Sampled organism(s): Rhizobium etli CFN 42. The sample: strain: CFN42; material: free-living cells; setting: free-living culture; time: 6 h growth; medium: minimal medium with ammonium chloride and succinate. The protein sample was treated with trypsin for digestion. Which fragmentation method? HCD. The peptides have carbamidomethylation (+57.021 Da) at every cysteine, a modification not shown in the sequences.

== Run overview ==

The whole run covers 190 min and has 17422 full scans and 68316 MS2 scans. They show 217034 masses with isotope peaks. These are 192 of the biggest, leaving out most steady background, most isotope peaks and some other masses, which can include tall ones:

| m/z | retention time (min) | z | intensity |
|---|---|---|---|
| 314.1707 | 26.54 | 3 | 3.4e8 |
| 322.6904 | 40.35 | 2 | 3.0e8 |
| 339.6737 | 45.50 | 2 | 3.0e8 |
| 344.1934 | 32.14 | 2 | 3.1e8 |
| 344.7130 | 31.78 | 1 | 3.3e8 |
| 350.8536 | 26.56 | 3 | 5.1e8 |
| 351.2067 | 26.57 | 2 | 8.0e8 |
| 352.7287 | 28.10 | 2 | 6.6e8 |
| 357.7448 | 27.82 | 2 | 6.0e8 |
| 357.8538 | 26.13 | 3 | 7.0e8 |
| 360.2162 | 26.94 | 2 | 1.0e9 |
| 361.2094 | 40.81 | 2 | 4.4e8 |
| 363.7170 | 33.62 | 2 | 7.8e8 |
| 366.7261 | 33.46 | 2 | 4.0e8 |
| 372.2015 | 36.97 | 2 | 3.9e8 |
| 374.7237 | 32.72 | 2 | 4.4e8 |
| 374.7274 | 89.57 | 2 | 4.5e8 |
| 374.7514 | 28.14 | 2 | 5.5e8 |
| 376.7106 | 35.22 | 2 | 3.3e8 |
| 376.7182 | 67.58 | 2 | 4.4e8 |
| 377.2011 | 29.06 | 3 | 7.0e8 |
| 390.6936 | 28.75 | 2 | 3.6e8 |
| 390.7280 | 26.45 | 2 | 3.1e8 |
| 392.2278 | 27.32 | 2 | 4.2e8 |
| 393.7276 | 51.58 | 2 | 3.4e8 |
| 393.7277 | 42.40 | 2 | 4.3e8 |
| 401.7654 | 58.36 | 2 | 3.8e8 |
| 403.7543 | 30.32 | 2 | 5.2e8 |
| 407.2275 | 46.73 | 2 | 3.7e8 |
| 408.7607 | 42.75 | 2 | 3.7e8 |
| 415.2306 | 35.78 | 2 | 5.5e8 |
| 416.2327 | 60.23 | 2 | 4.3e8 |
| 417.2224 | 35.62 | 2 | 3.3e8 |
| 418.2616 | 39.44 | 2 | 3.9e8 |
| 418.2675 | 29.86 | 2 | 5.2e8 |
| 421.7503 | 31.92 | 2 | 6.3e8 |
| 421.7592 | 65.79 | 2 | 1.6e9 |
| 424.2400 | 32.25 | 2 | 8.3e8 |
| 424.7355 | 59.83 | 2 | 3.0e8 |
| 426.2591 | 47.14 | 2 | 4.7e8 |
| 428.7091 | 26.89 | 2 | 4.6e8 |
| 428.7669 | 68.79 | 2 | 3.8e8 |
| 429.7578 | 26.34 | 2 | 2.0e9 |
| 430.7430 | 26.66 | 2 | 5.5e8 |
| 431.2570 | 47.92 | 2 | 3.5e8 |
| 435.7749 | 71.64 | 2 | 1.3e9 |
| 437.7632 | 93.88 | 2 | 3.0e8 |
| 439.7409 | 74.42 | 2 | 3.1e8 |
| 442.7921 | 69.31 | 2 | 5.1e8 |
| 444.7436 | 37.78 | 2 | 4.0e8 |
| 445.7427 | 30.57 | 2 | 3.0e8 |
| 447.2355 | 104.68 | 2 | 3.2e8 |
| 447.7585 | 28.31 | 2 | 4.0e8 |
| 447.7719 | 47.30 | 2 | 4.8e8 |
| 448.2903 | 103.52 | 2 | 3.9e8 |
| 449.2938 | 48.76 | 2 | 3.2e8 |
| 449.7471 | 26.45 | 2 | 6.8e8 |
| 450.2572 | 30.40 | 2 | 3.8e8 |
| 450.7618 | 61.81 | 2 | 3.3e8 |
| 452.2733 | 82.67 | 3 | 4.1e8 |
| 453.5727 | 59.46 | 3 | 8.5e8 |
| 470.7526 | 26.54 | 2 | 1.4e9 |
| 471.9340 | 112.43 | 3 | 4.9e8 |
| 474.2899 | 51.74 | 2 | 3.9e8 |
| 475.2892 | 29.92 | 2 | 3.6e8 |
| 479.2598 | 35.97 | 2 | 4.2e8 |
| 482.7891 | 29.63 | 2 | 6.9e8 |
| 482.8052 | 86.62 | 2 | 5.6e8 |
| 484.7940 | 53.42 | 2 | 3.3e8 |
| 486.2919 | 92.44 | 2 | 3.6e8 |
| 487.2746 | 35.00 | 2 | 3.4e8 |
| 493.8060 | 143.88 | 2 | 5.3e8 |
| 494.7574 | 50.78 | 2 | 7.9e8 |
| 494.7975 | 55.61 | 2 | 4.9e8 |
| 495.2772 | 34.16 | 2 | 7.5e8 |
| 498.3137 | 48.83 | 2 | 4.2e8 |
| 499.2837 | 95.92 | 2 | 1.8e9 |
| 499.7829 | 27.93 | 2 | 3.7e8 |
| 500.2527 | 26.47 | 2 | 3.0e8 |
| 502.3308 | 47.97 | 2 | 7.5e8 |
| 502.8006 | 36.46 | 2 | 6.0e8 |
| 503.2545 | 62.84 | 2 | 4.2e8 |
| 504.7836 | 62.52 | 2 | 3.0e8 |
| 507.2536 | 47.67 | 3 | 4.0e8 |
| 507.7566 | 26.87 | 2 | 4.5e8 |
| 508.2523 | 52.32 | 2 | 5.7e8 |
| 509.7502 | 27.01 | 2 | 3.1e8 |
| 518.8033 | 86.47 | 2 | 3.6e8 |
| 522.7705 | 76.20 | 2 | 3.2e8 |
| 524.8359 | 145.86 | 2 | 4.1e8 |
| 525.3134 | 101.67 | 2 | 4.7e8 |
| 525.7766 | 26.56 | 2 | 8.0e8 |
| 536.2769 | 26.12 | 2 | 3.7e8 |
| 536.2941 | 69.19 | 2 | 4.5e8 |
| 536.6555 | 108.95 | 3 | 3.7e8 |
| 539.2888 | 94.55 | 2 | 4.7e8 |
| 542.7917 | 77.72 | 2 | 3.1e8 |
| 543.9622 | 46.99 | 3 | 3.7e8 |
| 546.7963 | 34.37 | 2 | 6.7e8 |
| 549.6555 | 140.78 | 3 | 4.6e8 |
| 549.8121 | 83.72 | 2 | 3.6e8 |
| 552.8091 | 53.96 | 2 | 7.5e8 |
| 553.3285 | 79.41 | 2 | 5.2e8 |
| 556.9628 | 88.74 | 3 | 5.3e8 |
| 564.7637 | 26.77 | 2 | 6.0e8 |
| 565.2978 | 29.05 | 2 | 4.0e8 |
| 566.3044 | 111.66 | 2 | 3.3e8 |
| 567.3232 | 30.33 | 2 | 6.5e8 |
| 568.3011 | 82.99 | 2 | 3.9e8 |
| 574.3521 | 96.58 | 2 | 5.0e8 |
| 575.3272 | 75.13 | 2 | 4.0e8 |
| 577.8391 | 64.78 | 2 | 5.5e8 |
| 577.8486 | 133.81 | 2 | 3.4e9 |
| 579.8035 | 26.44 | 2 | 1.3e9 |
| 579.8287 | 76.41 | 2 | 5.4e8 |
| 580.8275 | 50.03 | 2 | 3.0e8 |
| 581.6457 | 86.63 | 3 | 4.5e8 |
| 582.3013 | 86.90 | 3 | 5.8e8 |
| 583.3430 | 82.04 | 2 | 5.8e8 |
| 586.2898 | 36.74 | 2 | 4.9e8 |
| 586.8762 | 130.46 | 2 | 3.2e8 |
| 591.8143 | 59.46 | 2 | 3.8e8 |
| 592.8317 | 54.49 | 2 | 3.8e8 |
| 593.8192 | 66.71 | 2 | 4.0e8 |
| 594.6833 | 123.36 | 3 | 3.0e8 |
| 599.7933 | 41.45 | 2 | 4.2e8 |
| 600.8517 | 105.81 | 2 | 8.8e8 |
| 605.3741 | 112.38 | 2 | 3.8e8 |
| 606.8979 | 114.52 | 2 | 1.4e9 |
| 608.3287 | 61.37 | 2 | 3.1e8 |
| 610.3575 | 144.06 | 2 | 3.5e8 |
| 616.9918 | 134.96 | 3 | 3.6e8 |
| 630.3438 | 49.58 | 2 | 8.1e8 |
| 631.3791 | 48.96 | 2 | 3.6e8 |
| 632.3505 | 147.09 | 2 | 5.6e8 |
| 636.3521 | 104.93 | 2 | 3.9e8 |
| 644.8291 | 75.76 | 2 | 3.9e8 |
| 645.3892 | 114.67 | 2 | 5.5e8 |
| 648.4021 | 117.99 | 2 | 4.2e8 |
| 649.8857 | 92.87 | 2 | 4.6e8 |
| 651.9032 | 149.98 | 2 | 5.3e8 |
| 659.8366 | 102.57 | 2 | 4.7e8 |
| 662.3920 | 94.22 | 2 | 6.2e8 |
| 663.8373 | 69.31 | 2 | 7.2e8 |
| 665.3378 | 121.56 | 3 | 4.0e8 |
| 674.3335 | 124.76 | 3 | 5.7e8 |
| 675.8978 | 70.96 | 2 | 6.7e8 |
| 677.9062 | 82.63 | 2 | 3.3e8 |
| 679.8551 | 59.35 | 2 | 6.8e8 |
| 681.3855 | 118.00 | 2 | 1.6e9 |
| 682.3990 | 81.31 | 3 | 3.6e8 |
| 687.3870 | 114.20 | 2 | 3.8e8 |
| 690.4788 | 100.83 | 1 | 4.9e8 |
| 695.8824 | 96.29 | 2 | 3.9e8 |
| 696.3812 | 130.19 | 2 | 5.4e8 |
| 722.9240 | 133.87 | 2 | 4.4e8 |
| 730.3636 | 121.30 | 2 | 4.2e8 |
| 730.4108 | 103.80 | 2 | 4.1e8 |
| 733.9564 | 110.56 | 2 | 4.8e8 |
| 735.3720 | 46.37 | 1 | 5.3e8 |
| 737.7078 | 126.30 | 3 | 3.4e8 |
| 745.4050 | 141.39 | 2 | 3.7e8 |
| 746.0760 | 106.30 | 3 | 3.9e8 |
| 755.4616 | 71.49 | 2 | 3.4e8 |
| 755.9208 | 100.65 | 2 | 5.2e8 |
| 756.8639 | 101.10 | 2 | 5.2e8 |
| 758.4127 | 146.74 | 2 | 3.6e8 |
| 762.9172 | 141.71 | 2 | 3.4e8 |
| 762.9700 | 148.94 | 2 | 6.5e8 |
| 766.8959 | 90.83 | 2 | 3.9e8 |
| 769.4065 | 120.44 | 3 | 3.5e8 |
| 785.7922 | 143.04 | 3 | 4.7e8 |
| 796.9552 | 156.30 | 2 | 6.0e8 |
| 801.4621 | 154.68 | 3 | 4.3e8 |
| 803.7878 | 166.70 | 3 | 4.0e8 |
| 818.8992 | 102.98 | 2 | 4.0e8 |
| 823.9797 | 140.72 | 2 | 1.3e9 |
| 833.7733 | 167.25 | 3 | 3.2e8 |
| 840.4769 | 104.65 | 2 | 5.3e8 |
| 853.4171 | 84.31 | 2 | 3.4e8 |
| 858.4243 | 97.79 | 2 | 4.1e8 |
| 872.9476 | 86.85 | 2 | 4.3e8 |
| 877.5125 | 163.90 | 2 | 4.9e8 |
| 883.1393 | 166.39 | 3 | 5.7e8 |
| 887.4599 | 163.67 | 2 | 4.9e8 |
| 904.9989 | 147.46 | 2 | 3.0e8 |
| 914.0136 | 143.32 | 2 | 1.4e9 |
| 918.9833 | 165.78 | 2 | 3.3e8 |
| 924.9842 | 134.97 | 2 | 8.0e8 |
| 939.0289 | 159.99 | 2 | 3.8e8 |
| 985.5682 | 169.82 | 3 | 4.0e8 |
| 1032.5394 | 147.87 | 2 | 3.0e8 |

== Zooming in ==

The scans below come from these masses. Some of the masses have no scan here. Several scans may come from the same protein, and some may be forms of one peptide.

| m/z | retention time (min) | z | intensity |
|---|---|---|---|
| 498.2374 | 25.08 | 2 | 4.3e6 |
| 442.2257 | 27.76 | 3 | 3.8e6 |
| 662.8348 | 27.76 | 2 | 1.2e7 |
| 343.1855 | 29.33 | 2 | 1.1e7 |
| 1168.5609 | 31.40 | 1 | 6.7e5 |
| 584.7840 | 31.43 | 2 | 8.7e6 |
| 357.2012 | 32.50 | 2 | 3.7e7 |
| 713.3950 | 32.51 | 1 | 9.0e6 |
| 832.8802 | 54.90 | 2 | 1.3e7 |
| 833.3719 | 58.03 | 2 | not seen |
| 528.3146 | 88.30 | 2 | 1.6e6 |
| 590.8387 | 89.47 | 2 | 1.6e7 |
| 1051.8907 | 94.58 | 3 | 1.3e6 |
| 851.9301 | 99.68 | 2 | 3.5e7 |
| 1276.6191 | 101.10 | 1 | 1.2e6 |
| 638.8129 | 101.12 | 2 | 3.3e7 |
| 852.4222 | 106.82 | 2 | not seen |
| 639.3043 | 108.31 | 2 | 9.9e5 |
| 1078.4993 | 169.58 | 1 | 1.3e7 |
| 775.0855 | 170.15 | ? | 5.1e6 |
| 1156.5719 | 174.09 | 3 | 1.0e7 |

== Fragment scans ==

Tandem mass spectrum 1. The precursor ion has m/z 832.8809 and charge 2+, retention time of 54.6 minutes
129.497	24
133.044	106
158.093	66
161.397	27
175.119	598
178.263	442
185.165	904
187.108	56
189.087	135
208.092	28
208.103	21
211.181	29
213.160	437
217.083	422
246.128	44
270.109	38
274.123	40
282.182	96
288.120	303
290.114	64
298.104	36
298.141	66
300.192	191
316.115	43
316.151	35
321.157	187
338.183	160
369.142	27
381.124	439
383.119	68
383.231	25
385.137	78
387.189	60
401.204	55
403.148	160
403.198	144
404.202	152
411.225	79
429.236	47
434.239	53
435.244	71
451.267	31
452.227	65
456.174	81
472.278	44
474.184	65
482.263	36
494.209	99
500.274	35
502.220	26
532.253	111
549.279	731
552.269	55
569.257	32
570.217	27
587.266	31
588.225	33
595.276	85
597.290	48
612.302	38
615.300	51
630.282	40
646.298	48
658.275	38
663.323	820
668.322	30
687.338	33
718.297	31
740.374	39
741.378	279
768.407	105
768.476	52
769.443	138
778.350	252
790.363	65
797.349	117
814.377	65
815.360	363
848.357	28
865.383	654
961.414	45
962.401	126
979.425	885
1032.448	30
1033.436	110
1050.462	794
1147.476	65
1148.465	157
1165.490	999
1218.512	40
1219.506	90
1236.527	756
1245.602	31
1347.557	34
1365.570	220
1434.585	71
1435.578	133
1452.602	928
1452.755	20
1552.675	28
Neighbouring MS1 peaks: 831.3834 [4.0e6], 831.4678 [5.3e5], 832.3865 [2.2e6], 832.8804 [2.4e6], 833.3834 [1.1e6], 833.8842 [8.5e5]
Fragment annotation: [(175.12, "y1 +R"), (338.18, "y2 +Y"), (452.23, "y3 +N"), (549.28, "y4 +P"), (663.32, "y5 +N"), (778.35, "y6 +D"), (865.38, "y7 +S"), (979.43, "y8 +N"), (1050.46, "y9 +A"), (1165.49, "y10 +D"), (1236.53, "y11 +A"), (1365.57, "y12 +E"), (1452.60, "y13 +S"), (213.16, "b2 +LV"), (300.19, "b3 +S"), (429.24, "b4 +E"), (500.27, "b5 +A"), (615.30, "b6 +D"), (158.09, "y1-NH3"), (321.16, "y2-NH3"), (532.25, "y4-NH3"), (646.30, "y5-NH3"), (848.36, "y7-NH3"), (961.41, "y8-H2O"), (962.40, "y8-NH3"), (1032.45, "y9-H2O"), (1033.44, "y9-NH3"), (1147.48, "y10-H2O"), (1148.47, "y10-NH3"), (1218.51, "y11-H2O"), (1219.51, "y11-NH3"), (1347.56, "y12-H2O"), (1434.59, "y13-H2O"), (1435.58, "y13-NH3"), (718.30, "y13-NH3++"), (282.18, "b3-H2O"), (411.23, "b4-H2O"), (482.26, "b5-H2O"), (597.29, "b6-H2O"), (668.32, "b7-H2O"), (185.17, "a2"), (472.28, "a5"), (187.11, "int(VS)"), (189.09, "int(SE-CO)"), (217.08, "int(SE)"), (270.11, "int(SEA-H2O)"), (288.12, "int(SEA)"), (298.10, "int(EAD-H2O)"), (298.14, "int(VSE-H2O)"), (316.12, "int(EAD)"), (316.15, "int(VSE)"), (387.19, "int(VSEA)"), (403.15, "int(SEAD)")]
Match: LVSEADANSDNPNYR
Certainty: almost certain
Source protein: Hypothetical conserved protein (RHE_CH00833, Q2KBZ2)

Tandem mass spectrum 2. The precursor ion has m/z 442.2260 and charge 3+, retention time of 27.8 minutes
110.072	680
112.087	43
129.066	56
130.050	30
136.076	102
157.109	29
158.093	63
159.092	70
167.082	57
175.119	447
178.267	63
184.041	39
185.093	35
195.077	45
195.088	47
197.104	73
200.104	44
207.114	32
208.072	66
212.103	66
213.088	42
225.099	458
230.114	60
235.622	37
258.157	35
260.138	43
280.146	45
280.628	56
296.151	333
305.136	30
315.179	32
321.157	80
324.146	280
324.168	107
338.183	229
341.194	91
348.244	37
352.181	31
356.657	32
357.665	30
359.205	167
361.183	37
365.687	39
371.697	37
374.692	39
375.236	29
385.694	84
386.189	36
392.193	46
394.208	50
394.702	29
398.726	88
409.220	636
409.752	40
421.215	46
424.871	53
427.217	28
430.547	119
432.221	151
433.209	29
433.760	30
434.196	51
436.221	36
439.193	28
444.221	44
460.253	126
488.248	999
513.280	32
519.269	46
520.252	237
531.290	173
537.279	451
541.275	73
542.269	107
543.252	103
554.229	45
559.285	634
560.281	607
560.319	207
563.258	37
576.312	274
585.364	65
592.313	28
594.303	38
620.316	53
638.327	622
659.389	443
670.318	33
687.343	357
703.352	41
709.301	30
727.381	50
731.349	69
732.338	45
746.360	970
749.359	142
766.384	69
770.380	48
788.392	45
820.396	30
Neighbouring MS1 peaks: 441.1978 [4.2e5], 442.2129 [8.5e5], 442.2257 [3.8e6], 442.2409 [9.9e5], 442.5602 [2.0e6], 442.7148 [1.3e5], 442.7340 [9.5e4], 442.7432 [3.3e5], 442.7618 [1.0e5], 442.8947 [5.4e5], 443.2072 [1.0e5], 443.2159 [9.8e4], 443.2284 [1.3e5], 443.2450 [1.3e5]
Fragment annotation: [(175.12, "y1 +R"), (338.18, "y2 +Y"), (409.22, "y3 +A"), (537.28, "y4 +Q"), (638.33, "y5 +T"), (766.38, "y6 +Q"), (258.16, "b2 +RT"), (359.21, "b3 +T"), (488.25, "b4 +E"), (559.29, "b5 +A"), (280.15, "b5++"), (687.34, "b6 +Q"), (788.39, "b7 +T"), (394.70, "b7++"), (157.11, "y1-H2O"), (158.09, "y1-NH3"), (321.16, "y2-NH3"), (392.19, "y3-NH3"), (519.27, "y4-H2O"), (520.25, "y4-NH3"), (620.32, "y5-H2O"), (749.36, "y6-NH3"), (374.69, "y6-H2O++"), (820.40, "y7-NH3"), (341.19, "b3-H2O"), (235.62, "b4-H2O++"), (541.28, "b5-H2O"), (670.32, "b6-NH3"), (770.38, "b7-H2O"), (385.69, "b7-H2O++"), (386.19, "b7-NH3++"), (460.25, "a4"), (531.29, "a5"), (436.22, "precursor-H2O+++"), (200.10, "int(AQ)"), (212.10, "int(QT-H2O)"), (230.11, "int(QT)"), (112.09, "imm. R-NH3"), (136.08, "imm. Y")]
Match: RTTEAQTQAYR
Certainty: almost certain
Source protein: Hypothetical conserved protein (RHE_CH00833, Q2KBZ2)
Probable second peptide in the scan: SHVANSLR, 2+, precursor 442.24. Ions: b2 225.10, b3 324.17, y3 375.24, y5 560.32, y6 659.39

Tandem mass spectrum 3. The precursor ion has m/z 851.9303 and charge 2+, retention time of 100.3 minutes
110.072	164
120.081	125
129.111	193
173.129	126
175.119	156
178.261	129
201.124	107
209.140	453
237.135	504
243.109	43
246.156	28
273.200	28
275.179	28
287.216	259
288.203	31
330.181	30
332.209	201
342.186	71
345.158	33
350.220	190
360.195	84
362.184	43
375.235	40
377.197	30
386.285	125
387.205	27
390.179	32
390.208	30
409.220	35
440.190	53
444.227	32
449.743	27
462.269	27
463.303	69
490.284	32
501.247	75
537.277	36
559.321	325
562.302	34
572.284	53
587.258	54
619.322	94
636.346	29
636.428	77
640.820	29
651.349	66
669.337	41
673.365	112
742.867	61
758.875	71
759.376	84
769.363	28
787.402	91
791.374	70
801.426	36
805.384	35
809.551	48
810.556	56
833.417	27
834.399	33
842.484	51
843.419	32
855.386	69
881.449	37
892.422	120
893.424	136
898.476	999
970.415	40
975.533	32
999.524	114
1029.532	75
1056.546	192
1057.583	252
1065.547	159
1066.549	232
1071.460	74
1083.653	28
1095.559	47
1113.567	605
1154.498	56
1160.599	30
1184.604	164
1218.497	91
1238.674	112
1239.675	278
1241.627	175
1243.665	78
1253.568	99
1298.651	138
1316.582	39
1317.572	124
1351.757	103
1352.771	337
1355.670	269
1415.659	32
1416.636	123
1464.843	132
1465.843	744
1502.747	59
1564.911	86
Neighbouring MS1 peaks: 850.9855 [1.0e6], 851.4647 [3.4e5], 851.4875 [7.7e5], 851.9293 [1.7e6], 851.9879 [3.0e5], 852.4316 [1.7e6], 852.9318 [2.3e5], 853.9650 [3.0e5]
Fragment annotation: [(175.12, "y1 +R"), (288.20, "y2 +L"), (375.24, "y3 +S"), (462.27, "y4 +S"), (559.32, "y5 +P"), (673.37, "y6 +N"), (801.43, "y7 +Q"), (898.48, "y8 +P"), (999.52, "y9 +T"), (1056.55, "y10 +G"), (1113.57, "y11 +G"), (1184.60, "y12 +A"), (1241.63, "y13 +G"), (1298.65, "y14 +G"), (1355.67, "y15 +G"), (1502.75, "y16 +F"), (201.12, "b2 +SL"), (805.38, "b10"), (1415.66, "b16"), (881.45, "y8-NH3"), (1095.56, "y11-H2O"), (640.82, "y14-H2O++"), (669.34, "y15-H2O++"), (742.87, "y16-H2O++"), (330.18, "b3-H2O"), (387.21, "b4-H2O"), (444.23, "b5-H2O"), (501.25, "b6-H2O"), (572.28, "b7-H2O"), (173.13, "a2"), (843.42, "precursor-NH3++"), (243.11, "int(GGGA)"), (120.08, "imm. F")]
Match: SLFGGGAGGTPQNPSSLR
Certainty: almost certain
Source protein: Hypothetical conserved protein (RHE_CH01528, Q2KA05)

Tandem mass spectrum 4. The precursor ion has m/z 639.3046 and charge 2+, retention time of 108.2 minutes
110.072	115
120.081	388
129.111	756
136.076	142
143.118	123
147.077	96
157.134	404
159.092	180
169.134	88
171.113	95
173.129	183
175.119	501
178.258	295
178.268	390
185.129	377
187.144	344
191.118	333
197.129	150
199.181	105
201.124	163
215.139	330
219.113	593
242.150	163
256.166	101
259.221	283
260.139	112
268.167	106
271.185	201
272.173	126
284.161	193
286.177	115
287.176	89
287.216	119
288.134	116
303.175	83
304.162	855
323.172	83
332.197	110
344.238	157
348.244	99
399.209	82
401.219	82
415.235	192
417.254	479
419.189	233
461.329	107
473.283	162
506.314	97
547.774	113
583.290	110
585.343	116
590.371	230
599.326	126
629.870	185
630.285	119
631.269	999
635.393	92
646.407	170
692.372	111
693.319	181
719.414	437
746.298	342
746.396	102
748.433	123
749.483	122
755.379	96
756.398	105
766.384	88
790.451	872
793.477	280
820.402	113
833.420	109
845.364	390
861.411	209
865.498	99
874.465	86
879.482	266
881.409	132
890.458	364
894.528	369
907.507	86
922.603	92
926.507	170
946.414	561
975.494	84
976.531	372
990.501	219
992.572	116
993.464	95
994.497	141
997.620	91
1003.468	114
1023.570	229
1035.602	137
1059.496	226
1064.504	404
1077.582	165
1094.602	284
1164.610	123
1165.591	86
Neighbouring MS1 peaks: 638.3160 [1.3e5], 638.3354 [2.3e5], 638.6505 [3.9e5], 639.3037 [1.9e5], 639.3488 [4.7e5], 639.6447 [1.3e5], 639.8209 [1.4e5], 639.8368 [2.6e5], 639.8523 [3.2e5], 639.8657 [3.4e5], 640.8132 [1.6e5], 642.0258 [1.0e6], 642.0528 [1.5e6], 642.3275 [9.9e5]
Fragment annotation: [(175.12, "y1 +R"), (304.16, "y2 +E"), (419.19, "y3 +N[Deamidated]"), (631.27, "y5 +PD"), (746.30, "y6 +D"), (845.36, "y7 +V"), (946.41, "y8 +T"), (1059.50, "y9 +L"), (219.11, "b2 +FA"), (332.20, "b3 +L"), (415.24, "b4-H2O"), (191.12, "a2"), (268.17, "int(ALT-H2O)"), (286.18, "int(ALT)"), (120.08, "imm. F")]
Match: FALTVDPDN[Deamidated]ER
Certainty: almost certain
Source protein: Hydroxyacylglutathione hydrolase (gloB, Q2K3M6)

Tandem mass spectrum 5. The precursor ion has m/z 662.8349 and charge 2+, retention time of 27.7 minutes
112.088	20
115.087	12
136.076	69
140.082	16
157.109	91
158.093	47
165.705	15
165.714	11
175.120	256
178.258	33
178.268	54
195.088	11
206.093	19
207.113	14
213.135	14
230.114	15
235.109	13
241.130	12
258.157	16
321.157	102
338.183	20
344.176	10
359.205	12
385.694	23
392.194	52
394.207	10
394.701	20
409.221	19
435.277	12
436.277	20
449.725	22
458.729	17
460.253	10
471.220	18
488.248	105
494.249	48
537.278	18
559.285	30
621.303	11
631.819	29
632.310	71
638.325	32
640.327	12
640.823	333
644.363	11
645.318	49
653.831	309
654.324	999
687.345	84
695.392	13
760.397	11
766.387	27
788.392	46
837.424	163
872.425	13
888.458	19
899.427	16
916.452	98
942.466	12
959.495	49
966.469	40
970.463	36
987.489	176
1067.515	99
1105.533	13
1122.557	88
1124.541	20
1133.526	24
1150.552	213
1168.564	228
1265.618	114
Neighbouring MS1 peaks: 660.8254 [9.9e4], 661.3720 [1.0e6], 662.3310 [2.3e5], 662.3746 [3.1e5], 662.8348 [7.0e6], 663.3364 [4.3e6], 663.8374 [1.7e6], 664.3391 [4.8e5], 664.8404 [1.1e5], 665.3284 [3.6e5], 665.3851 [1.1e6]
The same neutral mass as scan 2, at another charge and at about the same time. Recurring here: that scan's b7, b7++, y1, y2, y3, y4, y5 and y6.
Fragment annotation: [(175.12, "y1 +R"), (338.18, "y2 +Y"), (409.22, "y3 +A"), (537.28, "y4 +Q"), (638.33, "y5 +T"), (766.39, "y6 +Q"), (837.42, "y7 +A"), (966.47, "y8 +E"), (1067.52, "y9 +T"), (1168.56, "y10 +T"), (258.16, "b2 +RT"), (359.21, "b3 +T"), (488.25, "b4 +E"), (559.29, "b5 +A"), (687.35, "b6 +Q"), (344.18, "b6++"), (788.39, "b7 +T"), (394.70, "b7++"), (916.45, "b8 +Q"), (458.73, "b8++"), (987.49, "b9 +A"), (494.25, "b9++"), (1150.55, "b10 +Y"), (157.11, "y1-H2O"), (158.09, "y1-NH3"), (321.16, "y2-NH3"), (392.19, "y3-NH3"), (621.30, "y5-NH3"), (241.13, "b2-NH3"), (471.22, "b4-NH3"), (385.69, "b7-H2O++"), (899.43, "b8-NH3"), (449.73, "b8-H2O++"), (970.46, "b9-NH3"), (1133.53, "b10-NH3"), (460.25, "a4"), (760.40, "a7"), (888.46, "a8"), (959.50, "a9"), (1122.56, "a10"), (653.83, "precursor-H2O++"), (654.32, "precursor-NH3++"), (207.11, "int(AY-CO)"), (230.11, "int(QT)"), (235.11, "int(AY)"), (112.09, "imm. R-NH3"), (136.08, "imm. Y")]
Match: RTTEAQTQAYR
Certainty: almost certain
Source protein: Hypothetical conserved protein (RHE_CH00833, Q2KBZ2)

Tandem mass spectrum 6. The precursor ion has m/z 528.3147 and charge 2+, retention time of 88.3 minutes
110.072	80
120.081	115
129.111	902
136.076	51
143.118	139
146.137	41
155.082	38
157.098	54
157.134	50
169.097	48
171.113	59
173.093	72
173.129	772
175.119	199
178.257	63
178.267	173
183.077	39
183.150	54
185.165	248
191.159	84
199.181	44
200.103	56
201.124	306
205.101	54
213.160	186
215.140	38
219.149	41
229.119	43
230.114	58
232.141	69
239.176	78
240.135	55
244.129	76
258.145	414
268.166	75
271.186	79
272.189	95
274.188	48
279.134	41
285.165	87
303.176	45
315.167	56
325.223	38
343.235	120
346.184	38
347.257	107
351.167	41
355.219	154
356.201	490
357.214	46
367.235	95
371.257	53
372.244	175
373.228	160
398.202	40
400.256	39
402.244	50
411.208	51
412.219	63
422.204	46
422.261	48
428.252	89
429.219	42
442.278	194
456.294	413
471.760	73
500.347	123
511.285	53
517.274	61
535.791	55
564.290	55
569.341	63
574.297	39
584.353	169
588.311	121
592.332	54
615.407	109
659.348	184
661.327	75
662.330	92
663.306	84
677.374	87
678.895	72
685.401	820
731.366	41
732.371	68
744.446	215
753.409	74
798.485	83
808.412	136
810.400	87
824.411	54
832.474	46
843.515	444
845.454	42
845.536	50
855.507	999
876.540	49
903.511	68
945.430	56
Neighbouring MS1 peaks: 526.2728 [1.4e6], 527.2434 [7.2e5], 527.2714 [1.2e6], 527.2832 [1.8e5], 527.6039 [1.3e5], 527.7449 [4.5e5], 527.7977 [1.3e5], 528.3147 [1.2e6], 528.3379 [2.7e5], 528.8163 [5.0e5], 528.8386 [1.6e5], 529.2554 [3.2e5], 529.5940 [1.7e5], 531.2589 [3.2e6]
Fragment annotation: [(175.12, "y1 +R"), (456.29, "y4 +PAL"), (584.35, "y5 +Q"), (685.40, "y6 +T"), (798.49, "y7 +I"), (855.51, "y8 +G"), (201.12, "b2 +SL"), (258.15, "b3 +G"), (240.14, "b3-H2O"), (173.13, "a2"), (398.20, "int(TQPA)")]
Match: SLGITQPALR
Certainty: almost certain
Source protein: Hypothetical conserved protein (RHE_PF00107, Q2JZI6)

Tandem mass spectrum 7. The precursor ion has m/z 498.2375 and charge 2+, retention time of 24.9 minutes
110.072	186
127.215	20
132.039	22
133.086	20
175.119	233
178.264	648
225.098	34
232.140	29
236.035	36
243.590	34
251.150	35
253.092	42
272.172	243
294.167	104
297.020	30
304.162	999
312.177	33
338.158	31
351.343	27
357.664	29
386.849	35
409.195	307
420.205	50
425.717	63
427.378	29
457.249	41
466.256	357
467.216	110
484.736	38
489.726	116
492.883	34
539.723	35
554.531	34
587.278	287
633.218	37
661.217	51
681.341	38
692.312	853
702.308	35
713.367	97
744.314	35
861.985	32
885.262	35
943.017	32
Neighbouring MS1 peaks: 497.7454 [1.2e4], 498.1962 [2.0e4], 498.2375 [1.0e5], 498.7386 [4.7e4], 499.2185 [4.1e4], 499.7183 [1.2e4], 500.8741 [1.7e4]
Fragment annotation: [(175.12, "y1 +R"), (304.16, "y2 +E"), (587.28, "y5 +PAD"), (702.31, "y6 +D"), (294.17, "b2 +HR"), (409.20, "b3 +D"), (692.31, "b6 +PAD"), (489.73, "precursor-NH3++"), (110.07, "imm. H")]
Match: HRDPADER
Certainty: less likely
Source protein: Probable transcriptional regulator protein, MarR family (RHE_CH02541, Q2K770), if the peptide is right

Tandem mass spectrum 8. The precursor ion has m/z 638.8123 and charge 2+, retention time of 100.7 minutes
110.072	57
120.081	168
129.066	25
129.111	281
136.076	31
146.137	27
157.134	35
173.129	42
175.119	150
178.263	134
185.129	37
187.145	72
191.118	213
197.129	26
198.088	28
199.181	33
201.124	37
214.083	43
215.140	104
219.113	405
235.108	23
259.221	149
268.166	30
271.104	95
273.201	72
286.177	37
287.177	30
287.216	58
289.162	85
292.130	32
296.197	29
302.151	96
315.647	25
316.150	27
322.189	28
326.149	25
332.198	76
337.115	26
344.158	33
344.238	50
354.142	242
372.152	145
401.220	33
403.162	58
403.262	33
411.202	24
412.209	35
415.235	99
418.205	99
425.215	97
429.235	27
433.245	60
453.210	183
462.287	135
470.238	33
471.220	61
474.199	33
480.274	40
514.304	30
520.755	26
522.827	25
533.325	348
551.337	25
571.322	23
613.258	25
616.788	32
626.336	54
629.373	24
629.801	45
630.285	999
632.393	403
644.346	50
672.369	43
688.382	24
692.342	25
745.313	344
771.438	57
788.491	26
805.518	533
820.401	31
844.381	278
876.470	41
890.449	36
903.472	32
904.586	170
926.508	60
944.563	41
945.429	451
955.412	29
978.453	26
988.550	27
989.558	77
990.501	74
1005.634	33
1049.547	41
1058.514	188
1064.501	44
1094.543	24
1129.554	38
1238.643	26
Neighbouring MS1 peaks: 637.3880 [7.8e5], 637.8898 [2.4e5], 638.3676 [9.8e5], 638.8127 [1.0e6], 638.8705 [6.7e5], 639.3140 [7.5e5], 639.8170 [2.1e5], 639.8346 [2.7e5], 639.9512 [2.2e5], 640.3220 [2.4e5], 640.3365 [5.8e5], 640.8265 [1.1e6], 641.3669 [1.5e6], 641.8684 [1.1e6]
Against scan 4, this peptide measures about 0.98 Da lighter. The peaks in common include that scan's b2, b3 and y1. Shifted by that mass: that scan's y3 to 418.21, y5 to 630.29, y6 to 745.31, y7 to 844.38, y8 to 945.43.
Fragment annotation: [(175.12, "y1 +R"), (418.21, "y3 +NE"), (630.29, "y5 +PD"), (315.65, "y5++"), (745.31, "y6 +D"), (844.38, "y7 +V"), (945.43, "y8 +T"), (1058.51, "y9 +L"), (1129.55, "y10 +A"), (219.11, "b2 +FA"), (332.20, "b3 +L"), (433.25, "b4 +T"), (613.26, "y5-NH3"), (520.76, "y9-H2O++"), (415.24, "b4-H2O"), (514.30, "b5-H2O"), (191.12, "a2"), (268.17, "int(ALT-H2O)"), (286.18, "int(ALT)"), (316.15, "int(TVD)"), (429.24, "int(LTVD)"), (120.08, "imm. F")]
Match: FALTVDPDNER
Certainty: almost certain
Source protein: Hydroxyacylglutathione hydrolase (gloB, Q2K3M6)

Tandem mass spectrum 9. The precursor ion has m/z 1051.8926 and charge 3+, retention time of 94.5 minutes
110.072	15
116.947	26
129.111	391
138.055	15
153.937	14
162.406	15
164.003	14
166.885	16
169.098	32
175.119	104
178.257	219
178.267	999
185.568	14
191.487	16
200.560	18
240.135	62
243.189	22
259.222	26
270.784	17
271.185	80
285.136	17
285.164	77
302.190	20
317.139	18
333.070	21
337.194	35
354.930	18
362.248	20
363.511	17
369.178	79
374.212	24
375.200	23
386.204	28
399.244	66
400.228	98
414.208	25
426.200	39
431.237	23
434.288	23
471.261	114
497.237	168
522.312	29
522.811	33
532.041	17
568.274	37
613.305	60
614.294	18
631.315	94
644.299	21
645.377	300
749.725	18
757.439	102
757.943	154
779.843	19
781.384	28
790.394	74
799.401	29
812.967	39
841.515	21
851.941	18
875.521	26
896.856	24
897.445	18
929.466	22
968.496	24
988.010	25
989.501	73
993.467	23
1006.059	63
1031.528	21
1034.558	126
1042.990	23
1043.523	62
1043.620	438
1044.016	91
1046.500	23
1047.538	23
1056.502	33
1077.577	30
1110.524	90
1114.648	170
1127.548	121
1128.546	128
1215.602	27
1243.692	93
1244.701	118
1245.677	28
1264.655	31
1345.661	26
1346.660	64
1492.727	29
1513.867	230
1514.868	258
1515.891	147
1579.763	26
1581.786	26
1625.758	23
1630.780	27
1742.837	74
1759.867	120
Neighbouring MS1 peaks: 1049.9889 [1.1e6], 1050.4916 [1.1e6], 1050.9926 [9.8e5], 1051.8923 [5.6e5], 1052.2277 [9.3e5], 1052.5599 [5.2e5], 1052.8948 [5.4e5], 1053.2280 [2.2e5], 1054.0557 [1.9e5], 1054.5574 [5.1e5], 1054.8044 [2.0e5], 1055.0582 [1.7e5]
Fragment annotation: nothing assigned
Match: unassigned

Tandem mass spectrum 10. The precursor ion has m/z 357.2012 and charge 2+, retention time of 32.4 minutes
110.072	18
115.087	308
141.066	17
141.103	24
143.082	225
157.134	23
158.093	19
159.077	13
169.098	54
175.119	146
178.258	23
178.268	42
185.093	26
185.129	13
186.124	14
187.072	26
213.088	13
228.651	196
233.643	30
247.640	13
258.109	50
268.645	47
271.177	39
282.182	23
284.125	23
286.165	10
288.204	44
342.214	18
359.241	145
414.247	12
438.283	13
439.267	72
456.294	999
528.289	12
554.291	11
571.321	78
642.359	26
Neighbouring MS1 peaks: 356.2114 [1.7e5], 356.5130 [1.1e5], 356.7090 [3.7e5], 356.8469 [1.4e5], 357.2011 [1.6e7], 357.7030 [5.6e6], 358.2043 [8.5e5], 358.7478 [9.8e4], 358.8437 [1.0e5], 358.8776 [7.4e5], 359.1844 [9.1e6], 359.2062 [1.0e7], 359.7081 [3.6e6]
Fragment annotation: [(175.12, "y1 +R"), (288.20, "y2 +I"), (359.24, "y3 +A"), (456.29, "y4 +P"), (228.65, "y4++"), (571.32, "y5 +D"), (286.17, "y5++"), (642.36, "y6 +A"), (143.08, "b2 +AA"), (258.11, "b3 +D"), (158.09, "y1-NH3"), (271.18, "y2-NH3"), (342.21, "y3-NH3"), (438.28, "y4-H2O"), (439.27, "y4-NH3"), (554.29, "y5-NH3"), (115.09, "a2"), (141.10, "int(PA-CO)"), (157.13, "int(AI-CO)"), (159.08, "int(AD-CO)"), (169.10, "int(PA)"), (185.09, "int(DP-CO)"), (185.13, "int(AI)"), (187.07, "int(AD)"), (213.09, "int(DP)"), (282.18, "int(PAI)"), (284.13, "int(ADP)")]
Match: AADPAIR
Certainty: almost certain
Source protein: Hydroxyacylglutathione hydrolase (gloB, Q2K3M6)

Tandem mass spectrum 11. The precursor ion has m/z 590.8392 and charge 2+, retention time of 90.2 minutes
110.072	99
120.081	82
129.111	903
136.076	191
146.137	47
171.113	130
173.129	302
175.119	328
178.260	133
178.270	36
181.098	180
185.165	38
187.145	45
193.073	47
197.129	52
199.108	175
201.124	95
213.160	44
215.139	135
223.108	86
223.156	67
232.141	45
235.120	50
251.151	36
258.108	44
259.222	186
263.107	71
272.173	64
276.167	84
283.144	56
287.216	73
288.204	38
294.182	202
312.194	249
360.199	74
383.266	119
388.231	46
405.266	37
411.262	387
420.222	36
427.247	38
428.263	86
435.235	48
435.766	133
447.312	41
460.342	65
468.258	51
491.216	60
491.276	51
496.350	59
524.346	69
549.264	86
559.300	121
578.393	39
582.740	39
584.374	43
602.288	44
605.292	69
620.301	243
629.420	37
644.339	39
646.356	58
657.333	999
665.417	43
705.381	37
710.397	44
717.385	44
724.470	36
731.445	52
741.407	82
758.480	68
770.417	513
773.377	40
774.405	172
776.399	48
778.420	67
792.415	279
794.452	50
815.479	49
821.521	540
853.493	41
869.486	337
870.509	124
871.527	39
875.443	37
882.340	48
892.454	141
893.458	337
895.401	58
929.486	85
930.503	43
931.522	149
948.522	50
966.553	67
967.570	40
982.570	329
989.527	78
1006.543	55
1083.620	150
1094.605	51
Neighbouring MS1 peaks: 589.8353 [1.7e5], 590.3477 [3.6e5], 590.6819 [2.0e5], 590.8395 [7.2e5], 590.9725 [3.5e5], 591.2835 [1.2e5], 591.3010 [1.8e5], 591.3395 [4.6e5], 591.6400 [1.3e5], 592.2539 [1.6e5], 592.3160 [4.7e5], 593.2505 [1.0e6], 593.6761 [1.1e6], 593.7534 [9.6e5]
Fragment annotation: [(175.12, "y1 +R"), (360.20, "y3 +GQ"), (657.33, "y6 +PAE"), (770.42, "y7 +L"), (869.49, "y8 +V"), (982.57, "y9 +L"), (1083.62, "y10 +T"), (199.11, "b2 +PT"), (312.19, "b3 +L"), (411.26, "b4 +V"), (524.35, "b5 +L"), (181.10, "b2-H2O"), (294.18, "b3-H2O"), (989.53, "b10-NH3"), (171.11, "a2"), (383.27, "a4"), (496.35, "a5"), (258.11, "int(AEG)")]
Match: PTLVLPAEGQR
Certainty: almost certain
Source protein: Hypothetical conserved protein (RHE_CH00833, Q2KBZ2)

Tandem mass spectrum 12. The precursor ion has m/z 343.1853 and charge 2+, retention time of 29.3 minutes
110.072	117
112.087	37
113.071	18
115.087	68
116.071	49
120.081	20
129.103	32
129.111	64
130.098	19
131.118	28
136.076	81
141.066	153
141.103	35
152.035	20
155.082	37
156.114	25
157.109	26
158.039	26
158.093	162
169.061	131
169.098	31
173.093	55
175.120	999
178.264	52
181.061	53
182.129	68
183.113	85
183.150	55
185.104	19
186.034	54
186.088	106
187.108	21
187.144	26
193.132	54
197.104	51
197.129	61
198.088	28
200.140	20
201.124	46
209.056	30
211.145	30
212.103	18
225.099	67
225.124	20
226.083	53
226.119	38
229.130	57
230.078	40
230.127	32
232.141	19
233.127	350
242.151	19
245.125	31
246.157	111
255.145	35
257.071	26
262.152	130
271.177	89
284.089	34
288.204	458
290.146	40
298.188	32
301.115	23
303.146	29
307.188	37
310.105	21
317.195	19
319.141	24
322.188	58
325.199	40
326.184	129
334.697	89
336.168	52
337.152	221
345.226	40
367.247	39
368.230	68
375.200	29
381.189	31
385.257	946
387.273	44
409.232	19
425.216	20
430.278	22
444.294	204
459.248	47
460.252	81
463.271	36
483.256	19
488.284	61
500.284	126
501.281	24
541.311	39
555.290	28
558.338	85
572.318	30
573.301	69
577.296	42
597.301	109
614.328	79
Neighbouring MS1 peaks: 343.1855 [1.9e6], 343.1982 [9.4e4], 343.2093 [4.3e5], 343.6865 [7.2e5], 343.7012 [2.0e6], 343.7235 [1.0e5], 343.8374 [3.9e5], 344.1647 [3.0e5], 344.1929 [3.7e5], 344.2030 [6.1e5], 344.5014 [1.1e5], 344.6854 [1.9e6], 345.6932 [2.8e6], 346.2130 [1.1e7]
Fragment annotation: nothing assigned
Match: no peptide assigned

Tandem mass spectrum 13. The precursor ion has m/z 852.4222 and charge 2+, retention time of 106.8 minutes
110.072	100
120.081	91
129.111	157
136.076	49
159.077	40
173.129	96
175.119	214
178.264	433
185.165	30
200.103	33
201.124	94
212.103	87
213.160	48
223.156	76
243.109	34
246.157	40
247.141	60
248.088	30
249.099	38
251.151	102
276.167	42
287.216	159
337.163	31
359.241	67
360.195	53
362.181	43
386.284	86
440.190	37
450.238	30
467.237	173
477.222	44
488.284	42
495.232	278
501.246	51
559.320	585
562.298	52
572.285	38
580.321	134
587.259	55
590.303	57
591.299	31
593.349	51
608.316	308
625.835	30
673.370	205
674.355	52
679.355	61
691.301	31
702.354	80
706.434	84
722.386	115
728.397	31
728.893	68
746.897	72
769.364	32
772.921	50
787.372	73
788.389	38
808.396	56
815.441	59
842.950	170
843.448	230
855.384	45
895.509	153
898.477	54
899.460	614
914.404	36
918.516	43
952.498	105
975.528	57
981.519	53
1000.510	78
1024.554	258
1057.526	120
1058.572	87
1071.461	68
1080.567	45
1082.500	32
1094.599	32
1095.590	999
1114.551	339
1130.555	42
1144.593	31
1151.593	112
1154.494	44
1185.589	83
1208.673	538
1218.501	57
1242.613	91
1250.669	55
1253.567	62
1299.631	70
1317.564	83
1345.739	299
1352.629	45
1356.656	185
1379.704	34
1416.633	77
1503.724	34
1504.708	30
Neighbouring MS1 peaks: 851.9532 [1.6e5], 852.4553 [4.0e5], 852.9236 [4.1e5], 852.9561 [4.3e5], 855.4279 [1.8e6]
Relative to scan 3, the neutral mass is about 0.98 Da heavier. The peaks in common include that scan's b2, y1, y5 and y6. Moved by the same mass: that scan's b16 to 1416.63, y8 to 899.46, y9 to 1000.51, y10 to 1057.53, y11 to 1114.55.
Fragment annotation: [(175.12, "y1 +R"), (559.32, "y5"), (673.37, "y6 +N"), (899.46, "y8 +PQ[Deamidated]"), (1000.51, "y9 +T"), (1057.53, "y10 +G"), (1114.55, "y11 +G"), (1185.59, "y12 +A"), (1242.61, "y13 +G"), (1299.63, "y14 +G"), (1356.66, "y15 +G"), (1503.72, "y16 +F"), (201.12, "b2 +SL"), (1416.63, "b16"), (501.25, "b6-H2O"), (572.29, "b7-H2O"), (787.37, "b10-H2O"), (173.13, "a2"), (243.11, "int(GGGA)"), (120.08, "imm. F")]
Match: SLFGGGAGGTPQ[Deamidated]NPSSLR
Certainty: about even
Lower-ranked matches: SLFGGGAGGTPQN[Deamidated]PSSLR - about even
These differ only in where the modification sits.
Source protein: Hypothetical conserved protein (RHE_CH01528, Q2KA05)

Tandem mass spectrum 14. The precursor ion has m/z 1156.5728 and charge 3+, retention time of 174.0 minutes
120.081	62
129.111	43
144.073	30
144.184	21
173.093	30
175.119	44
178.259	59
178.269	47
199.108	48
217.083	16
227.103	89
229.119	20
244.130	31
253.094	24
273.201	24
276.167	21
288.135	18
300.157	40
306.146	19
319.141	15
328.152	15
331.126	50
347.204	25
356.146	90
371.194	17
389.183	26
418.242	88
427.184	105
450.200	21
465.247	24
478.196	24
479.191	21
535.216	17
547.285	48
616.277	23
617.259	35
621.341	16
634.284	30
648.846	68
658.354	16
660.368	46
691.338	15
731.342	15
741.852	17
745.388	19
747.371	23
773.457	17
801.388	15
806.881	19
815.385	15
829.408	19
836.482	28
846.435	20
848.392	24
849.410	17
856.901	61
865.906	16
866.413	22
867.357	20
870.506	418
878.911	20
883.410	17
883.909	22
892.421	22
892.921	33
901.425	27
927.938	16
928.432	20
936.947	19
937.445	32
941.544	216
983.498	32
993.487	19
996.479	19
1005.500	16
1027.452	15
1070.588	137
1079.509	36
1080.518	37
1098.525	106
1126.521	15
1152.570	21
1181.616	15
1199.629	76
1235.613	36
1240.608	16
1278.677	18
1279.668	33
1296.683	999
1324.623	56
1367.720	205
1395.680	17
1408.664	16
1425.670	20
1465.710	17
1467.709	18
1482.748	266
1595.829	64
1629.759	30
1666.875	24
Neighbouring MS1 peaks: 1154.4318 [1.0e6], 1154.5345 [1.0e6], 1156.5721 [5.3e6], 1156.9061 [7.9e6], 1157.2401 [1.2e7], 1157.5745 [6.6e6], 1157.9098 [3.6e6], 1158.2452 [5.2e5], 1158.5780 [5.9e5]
Fragment annotation: [(175.12, "y1 +R"), (276.17, "y2 +T"), (347.20, "y3 +A"), (418.24, "y4 +A"), (547.29, "y5 +E"), (660.37, "y6 +L"), (773.46, "y7 +I"), (870.51, "y8 +P"), (941.54, "y9 +A"), (1070.59, "y10 +E"), (1199.63, "y11 +E"), (1296.68, "y12 +P"), (648.85, "y12++"), (1367.72, "y13 +A"), (1482.75, "y14 +D"), (1595.83, "y15 +I"), (1666.88, "y16 +A"), (217.08, "b2 +TD"), (331.13, "b3 +N"), (478.20, "b4 +F"), (535.22, "b5 +G"), (634.28, "b6 +V"), (747.37, "b7 +L"), (846.44, "b8 +V"), (983.50, "b9 +H"), (1098.53, "b10 +D"), (1324.62, "b12 +PE"), (1425.67, "b13 +T"), (741.85, "b14++ +G"), (1629.76, "b15 +F"), (815.39, "b15++"), (865.91, "b16++ +T"), (901.43, "b17++ +A"), (936.95, "b18++ +A"), (993.49, "b19++ +I"), (1181.62, "y11-H2O"), (1278.68, "y12-H2O"), (1279.67, "y12-NH3"), (1465.71, "y14-NH3"), (616.28, "b6-H2O"), (617.26, "b6-NH3"), (829.41, "b8-NH3"), (1080.52, "b10-H2O"), (856.90, "b16-H2O++"), (892.42, "b17-H2O++"), (927.94, "b18-H2O++"), (928.43, "b18-NH3++"), (1395.68, "b27-H2O++"), (450.20, "a4"), (173.09, "int(TA)"), (199.11, "int(PE-CO)"), (227.10, "int(PE)"), (229.12, "int(ID)"), (244.13, "int(TAA)"), (253.09, "int(HD)"), (288.14, "int(TGF-H2O)"), (300.16, "int(AID)"), (306.15, "int(TGF)"), (319.14, "int(NFG)"), (328.15, "int(PET)"), (356.15, "int(PEE)"), (371.19, "int(AAID)"), (427.18, "int(APEE)"), (465.25, "int(LVHD)"), (479.19, "int(HDPE)"), (120.08, "imm. F"), (866.41, "b16++ iso1"), (892.92, "b17-H2O++ iso1"), (937.45, "b18++ iso1")]
Match: TDNFGVLVHDPETGFTAAIDAPEEAPILEAATR
Certainty: almost certain
Source protein: Hydroxyacylglutathione hydrolase (gloB, Q2K3M6)

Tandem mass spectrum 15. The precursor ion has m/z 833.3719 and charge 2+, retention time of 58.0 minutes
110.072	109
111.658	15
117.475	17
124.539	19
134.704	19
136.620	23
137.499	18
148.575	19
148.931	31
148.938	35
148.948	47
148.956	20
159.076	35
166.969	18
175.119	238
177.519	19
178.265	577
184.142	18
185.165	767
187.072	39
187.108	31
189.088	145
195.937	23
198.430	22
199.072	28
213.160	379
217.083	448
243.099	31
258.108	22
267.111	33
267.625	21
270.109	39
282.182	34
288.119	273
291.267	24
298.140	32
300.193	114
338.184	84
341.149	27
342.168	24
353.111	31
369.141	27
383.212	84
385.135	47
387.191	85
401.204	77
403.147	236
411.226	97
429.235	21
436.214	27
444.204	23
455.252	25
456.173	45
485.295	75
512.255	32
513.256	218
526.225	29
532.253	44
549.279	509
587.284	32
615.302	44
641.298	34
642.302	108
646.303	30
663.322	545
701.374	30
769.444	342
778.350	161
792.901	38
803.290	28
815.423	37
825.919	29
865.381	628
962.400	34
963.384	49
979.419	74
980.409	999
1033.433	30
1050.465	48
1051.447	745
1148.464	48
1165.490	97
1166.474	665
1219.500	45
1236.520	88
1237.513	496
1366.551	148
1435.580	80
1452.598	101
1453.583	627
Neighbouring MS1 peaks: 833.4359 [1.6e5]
Against scan 1, this peptide measures about 0.98 Da heavier. Recurring here: scan 1's b4, b6, y1, y2, y4, y5, y6 and y7. Shifted by that mass: scan 1's y8 to 980.41, y9 to 1051.45, y10 to 1166.47, y11 to 1237.51, y12 to 1366.55.
Fragment annotation: [(175.12, "y1 +R"), (338.18, "y2 +Y"), (549.28, "y4 +PN"), (663.32, "y5 +N"), (778.35, "y6 +D"), (865.38, "y7 +S"), (980.41, "y8 +N[Deamidated]"), (1051.45, "y9 +A"), (526.23, "y9++"), (1166.47, "y10 +D"), (1237.51, "y11 +A"), (1366.55, "y12 +E"), (1453.58, "y13 +S"), (213.16, "b2 +LV"), (300.19, "b3 +S"), (429.24, "b4 +E"), (615.30, "b6 +AD"), (532.25, "y4-NH3"), (962.40, "y8-H2O"), (963.38, "y8-NH3"), (1033.43, "y9-H2O"), (1148.46, "y10-H2O"), (1219.50, "y11-H2O"), (1435.58, "y13-H2O"), (282.18, "b3-H2O"), (411.23, "b4-H2O"), (185.17, "a2"), (159.08, "int(AD-CO)"), (187.07, "int(AD)"), (187.11, "int(VS)"), (189.09, "int(SE-CO)"), (199.07, "int(SE-H2O)"), (217.08, "int(SE)"), (258.11, "int(ADA)"), (270.11, "int(SEA-H2O)"), (288.12, "int(SEA)"), (387.19, "int(VSEA)"), (403.15, "int(SEAD)")]
Match: LVSEADAN[Deamidated]SDNPNYR
Certainty: almost certain
Source protein: Hypothetical conserved protein (RHE_CH00833, Q2KBZ2)

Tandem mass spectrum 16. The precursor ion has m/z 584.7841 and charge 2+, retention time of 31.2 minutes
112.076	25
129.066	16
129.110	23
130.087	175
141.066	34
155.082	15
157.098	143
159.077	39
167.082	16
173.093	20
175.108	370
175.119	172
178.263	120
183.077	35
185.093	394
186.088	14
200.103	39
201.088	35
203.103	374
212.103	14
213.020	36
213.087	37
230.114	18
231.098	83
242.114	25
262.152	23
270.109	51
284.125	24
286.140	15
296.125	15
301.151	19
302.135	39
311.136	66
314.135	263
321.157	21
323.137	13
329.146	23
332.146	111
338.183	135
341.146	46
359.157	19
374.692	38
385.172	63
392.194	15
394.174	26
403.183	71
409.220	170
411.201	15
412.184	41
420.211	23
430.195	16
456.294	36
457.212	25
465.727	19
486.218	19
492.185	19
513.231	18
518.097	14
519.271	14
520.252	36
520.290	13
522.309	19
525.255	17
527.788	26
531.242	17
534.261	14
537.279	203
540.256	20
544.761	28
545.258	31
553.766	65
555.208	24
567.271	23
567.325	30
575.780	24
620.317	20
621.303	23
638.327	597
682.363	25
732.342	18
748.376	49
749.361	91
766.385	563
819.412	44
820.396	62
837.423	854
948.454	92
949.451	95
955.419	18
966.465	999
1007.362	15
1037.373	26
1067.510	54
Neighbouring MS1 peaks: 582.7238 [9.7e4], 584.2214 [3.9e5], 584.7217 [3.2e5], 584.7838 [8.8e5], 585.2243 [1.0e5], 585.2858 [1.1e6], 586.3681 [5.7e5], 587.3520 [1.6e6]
Against scan 5, this peptide measures about 156.10 Da lighter. The peaks in common include scan 5's y2, y3, y4, y5, y6, y7, y8 and y9. Moved by the same mass: scan 5's b3 to 203.10 (b2 here), b4 to 332.15 (b3 here), b5 to 403.18 (b4 here), b6 to 531.24 (b5 here).
Fragment annotation: [(175.12, "y1 +R"), (338.18, "y2 +Y"), (409.22, "y3 +A"), (537.28, "y4 +Q"), (638.33, "y5 +T"), (766.39, "y6 +Q"), (837.42, "y7 +A"), (966.47, "y8 +E"), (1067.51, "y9 +T"), (534.26, "y9++"), (203.10, "b2 +TT"), (332.15, "b3 +E"), (403.18, "b4 +A"), (531.24, "b5 +Q"), (321.16, "y2-NH3"), (392.19, "y3-NH3"), (519.27, "y4-H2O"), (520.25, "y4-NH3"), (620.32, "y5-H2O"), (621.30, "y5-NH3"), (748.38, "y6-H2O"), (749.36, "y6-NH3"), (374.69, "y6-H2O++"), (819.41, "y7-H2O"), (820.40, "y7-NH3"), (948.45, "y8-H2O"), (525.26, "y9-H2O++"), (185.09, "b2-H2O"), (314.14, "b3-H2O"), (385.17, "b4-H2O"), (513.23, "b5-H2O"), (175.11, "a2"), (575.78, "precursor-H2O++"), (173.09, "int(EA-CO)"), (183.08, "int(EA-H2O)"), (200.10, "int(AQ)"), (201.09, "int(EA)"), (212.10, "int(QT-H2O)"), (213.09, "int(TE-H2O)"), (230.11, "int(QT)"), (231.10, "int(TE)"), (284.13, "int(TEA-H2O)"), (301.15, "int(AQT)"), (302.14, "int(TEA)"), (311.14, "int(EAQ-H2O)"), (329.15, "int(EAQ)"), (430.20, "int(TEAQ)"), (949.45, "y8-H2O iso1")]
Match: TTEAQTQAYR
Certainty: almost certain
Source protein: Hypothetical conserved protein (RHE_CH00833, Q2KBZ2)

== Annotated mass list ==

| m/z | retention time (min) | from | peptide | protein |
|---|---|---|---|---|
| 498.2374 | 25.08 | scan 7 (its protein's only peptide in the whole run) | HRDPADER (only a guess) | Probable transcriptional regulator protein, MarR family (Q2K770), if the peptide is right (rests on one peptide) |
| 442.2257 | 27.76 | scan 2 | RTTEAQTQAYR | Hypothetical conserved protein (Q2KBZ2) |
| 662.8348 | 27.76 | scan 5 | RTTEAQTQAYR | Hypothetical conserved protein (Q2KBZ2) |
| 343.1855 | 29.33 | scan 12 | unlabelled | - |
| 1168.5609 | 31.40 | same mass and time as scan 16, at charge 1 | TTEAQTQAYR | Hypothetical conserved protein (Q2KBZ2) |
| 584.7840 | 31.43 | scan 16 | TTEAQTQAYR | Hypothetical conserved protein (Q2KBZ2) |
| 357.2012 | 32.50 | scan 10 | AADPAIR | gloB |
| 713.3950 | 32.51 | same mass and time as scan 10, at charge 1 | AADPAIR | gloB |
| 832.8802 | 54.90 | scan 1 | LVSEADANSDNPNYR | Hypothetical conserved protein (Q2KBZ2) |
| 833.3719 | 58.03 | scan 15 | LVSEADAN[Deamidated]SDNPNYR | Hypothetical conserved protein (Q2KBZ2) |
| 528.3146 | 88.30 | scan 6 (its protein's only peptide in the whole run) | SLGITQPALR | Hypothetical conserved protein (Q2JZI6) (rests on one peptide) |
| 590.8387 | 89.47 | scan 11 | PTLVLPAEGQR | Hypothetical conserved protein (Q2KBZ2) |
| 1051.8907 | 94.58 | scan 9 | unlabelled | - |
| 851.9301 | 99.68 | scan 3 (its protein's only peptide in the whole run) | SLFGGGAGGTPQNPSSLR | Hypothetical conserved protein (Q2KA05) (rests on one peptide) |
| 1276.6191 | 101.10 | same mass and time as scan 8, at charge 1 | FALTVDPDNER | gloB |
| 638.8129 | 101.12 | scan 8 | FALTVDPDNER | gloB |
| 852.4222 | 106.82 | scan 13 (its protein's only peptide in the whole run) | SLFGGGAGGTPQ[Deamidated]NPSSLR (site uncertain) | Hypothetical conserved protein (Q2KA05) (rests on one peptide) |
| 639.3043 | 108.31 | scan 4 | FALTVDPDN[Deamidated]ER | gloB |
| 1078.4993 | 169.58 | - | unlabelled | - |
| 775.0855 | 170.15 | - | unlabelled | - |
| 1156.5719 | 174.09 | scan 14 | TDNFGVLVHDPETGFTAAIDAPEEAPILEAATR | gloB |

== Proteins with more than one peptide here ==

- Scans 1, 2, 5, 11, 15 and 16: 4 peptides of Hypothetical conserved protein (RHE_CH00833, Q2KBZ2). These scans cover residues 68-78, 107-121 and 134-144 of its 209 residues.
- Scans 4, 8, 10 and 14: 3 peptides of Hydroxyacylglutathione hydrolase (gloB, Q2K3M6). These scans cover residues 13-45, 181-191 and 226-232 of its 256 residues.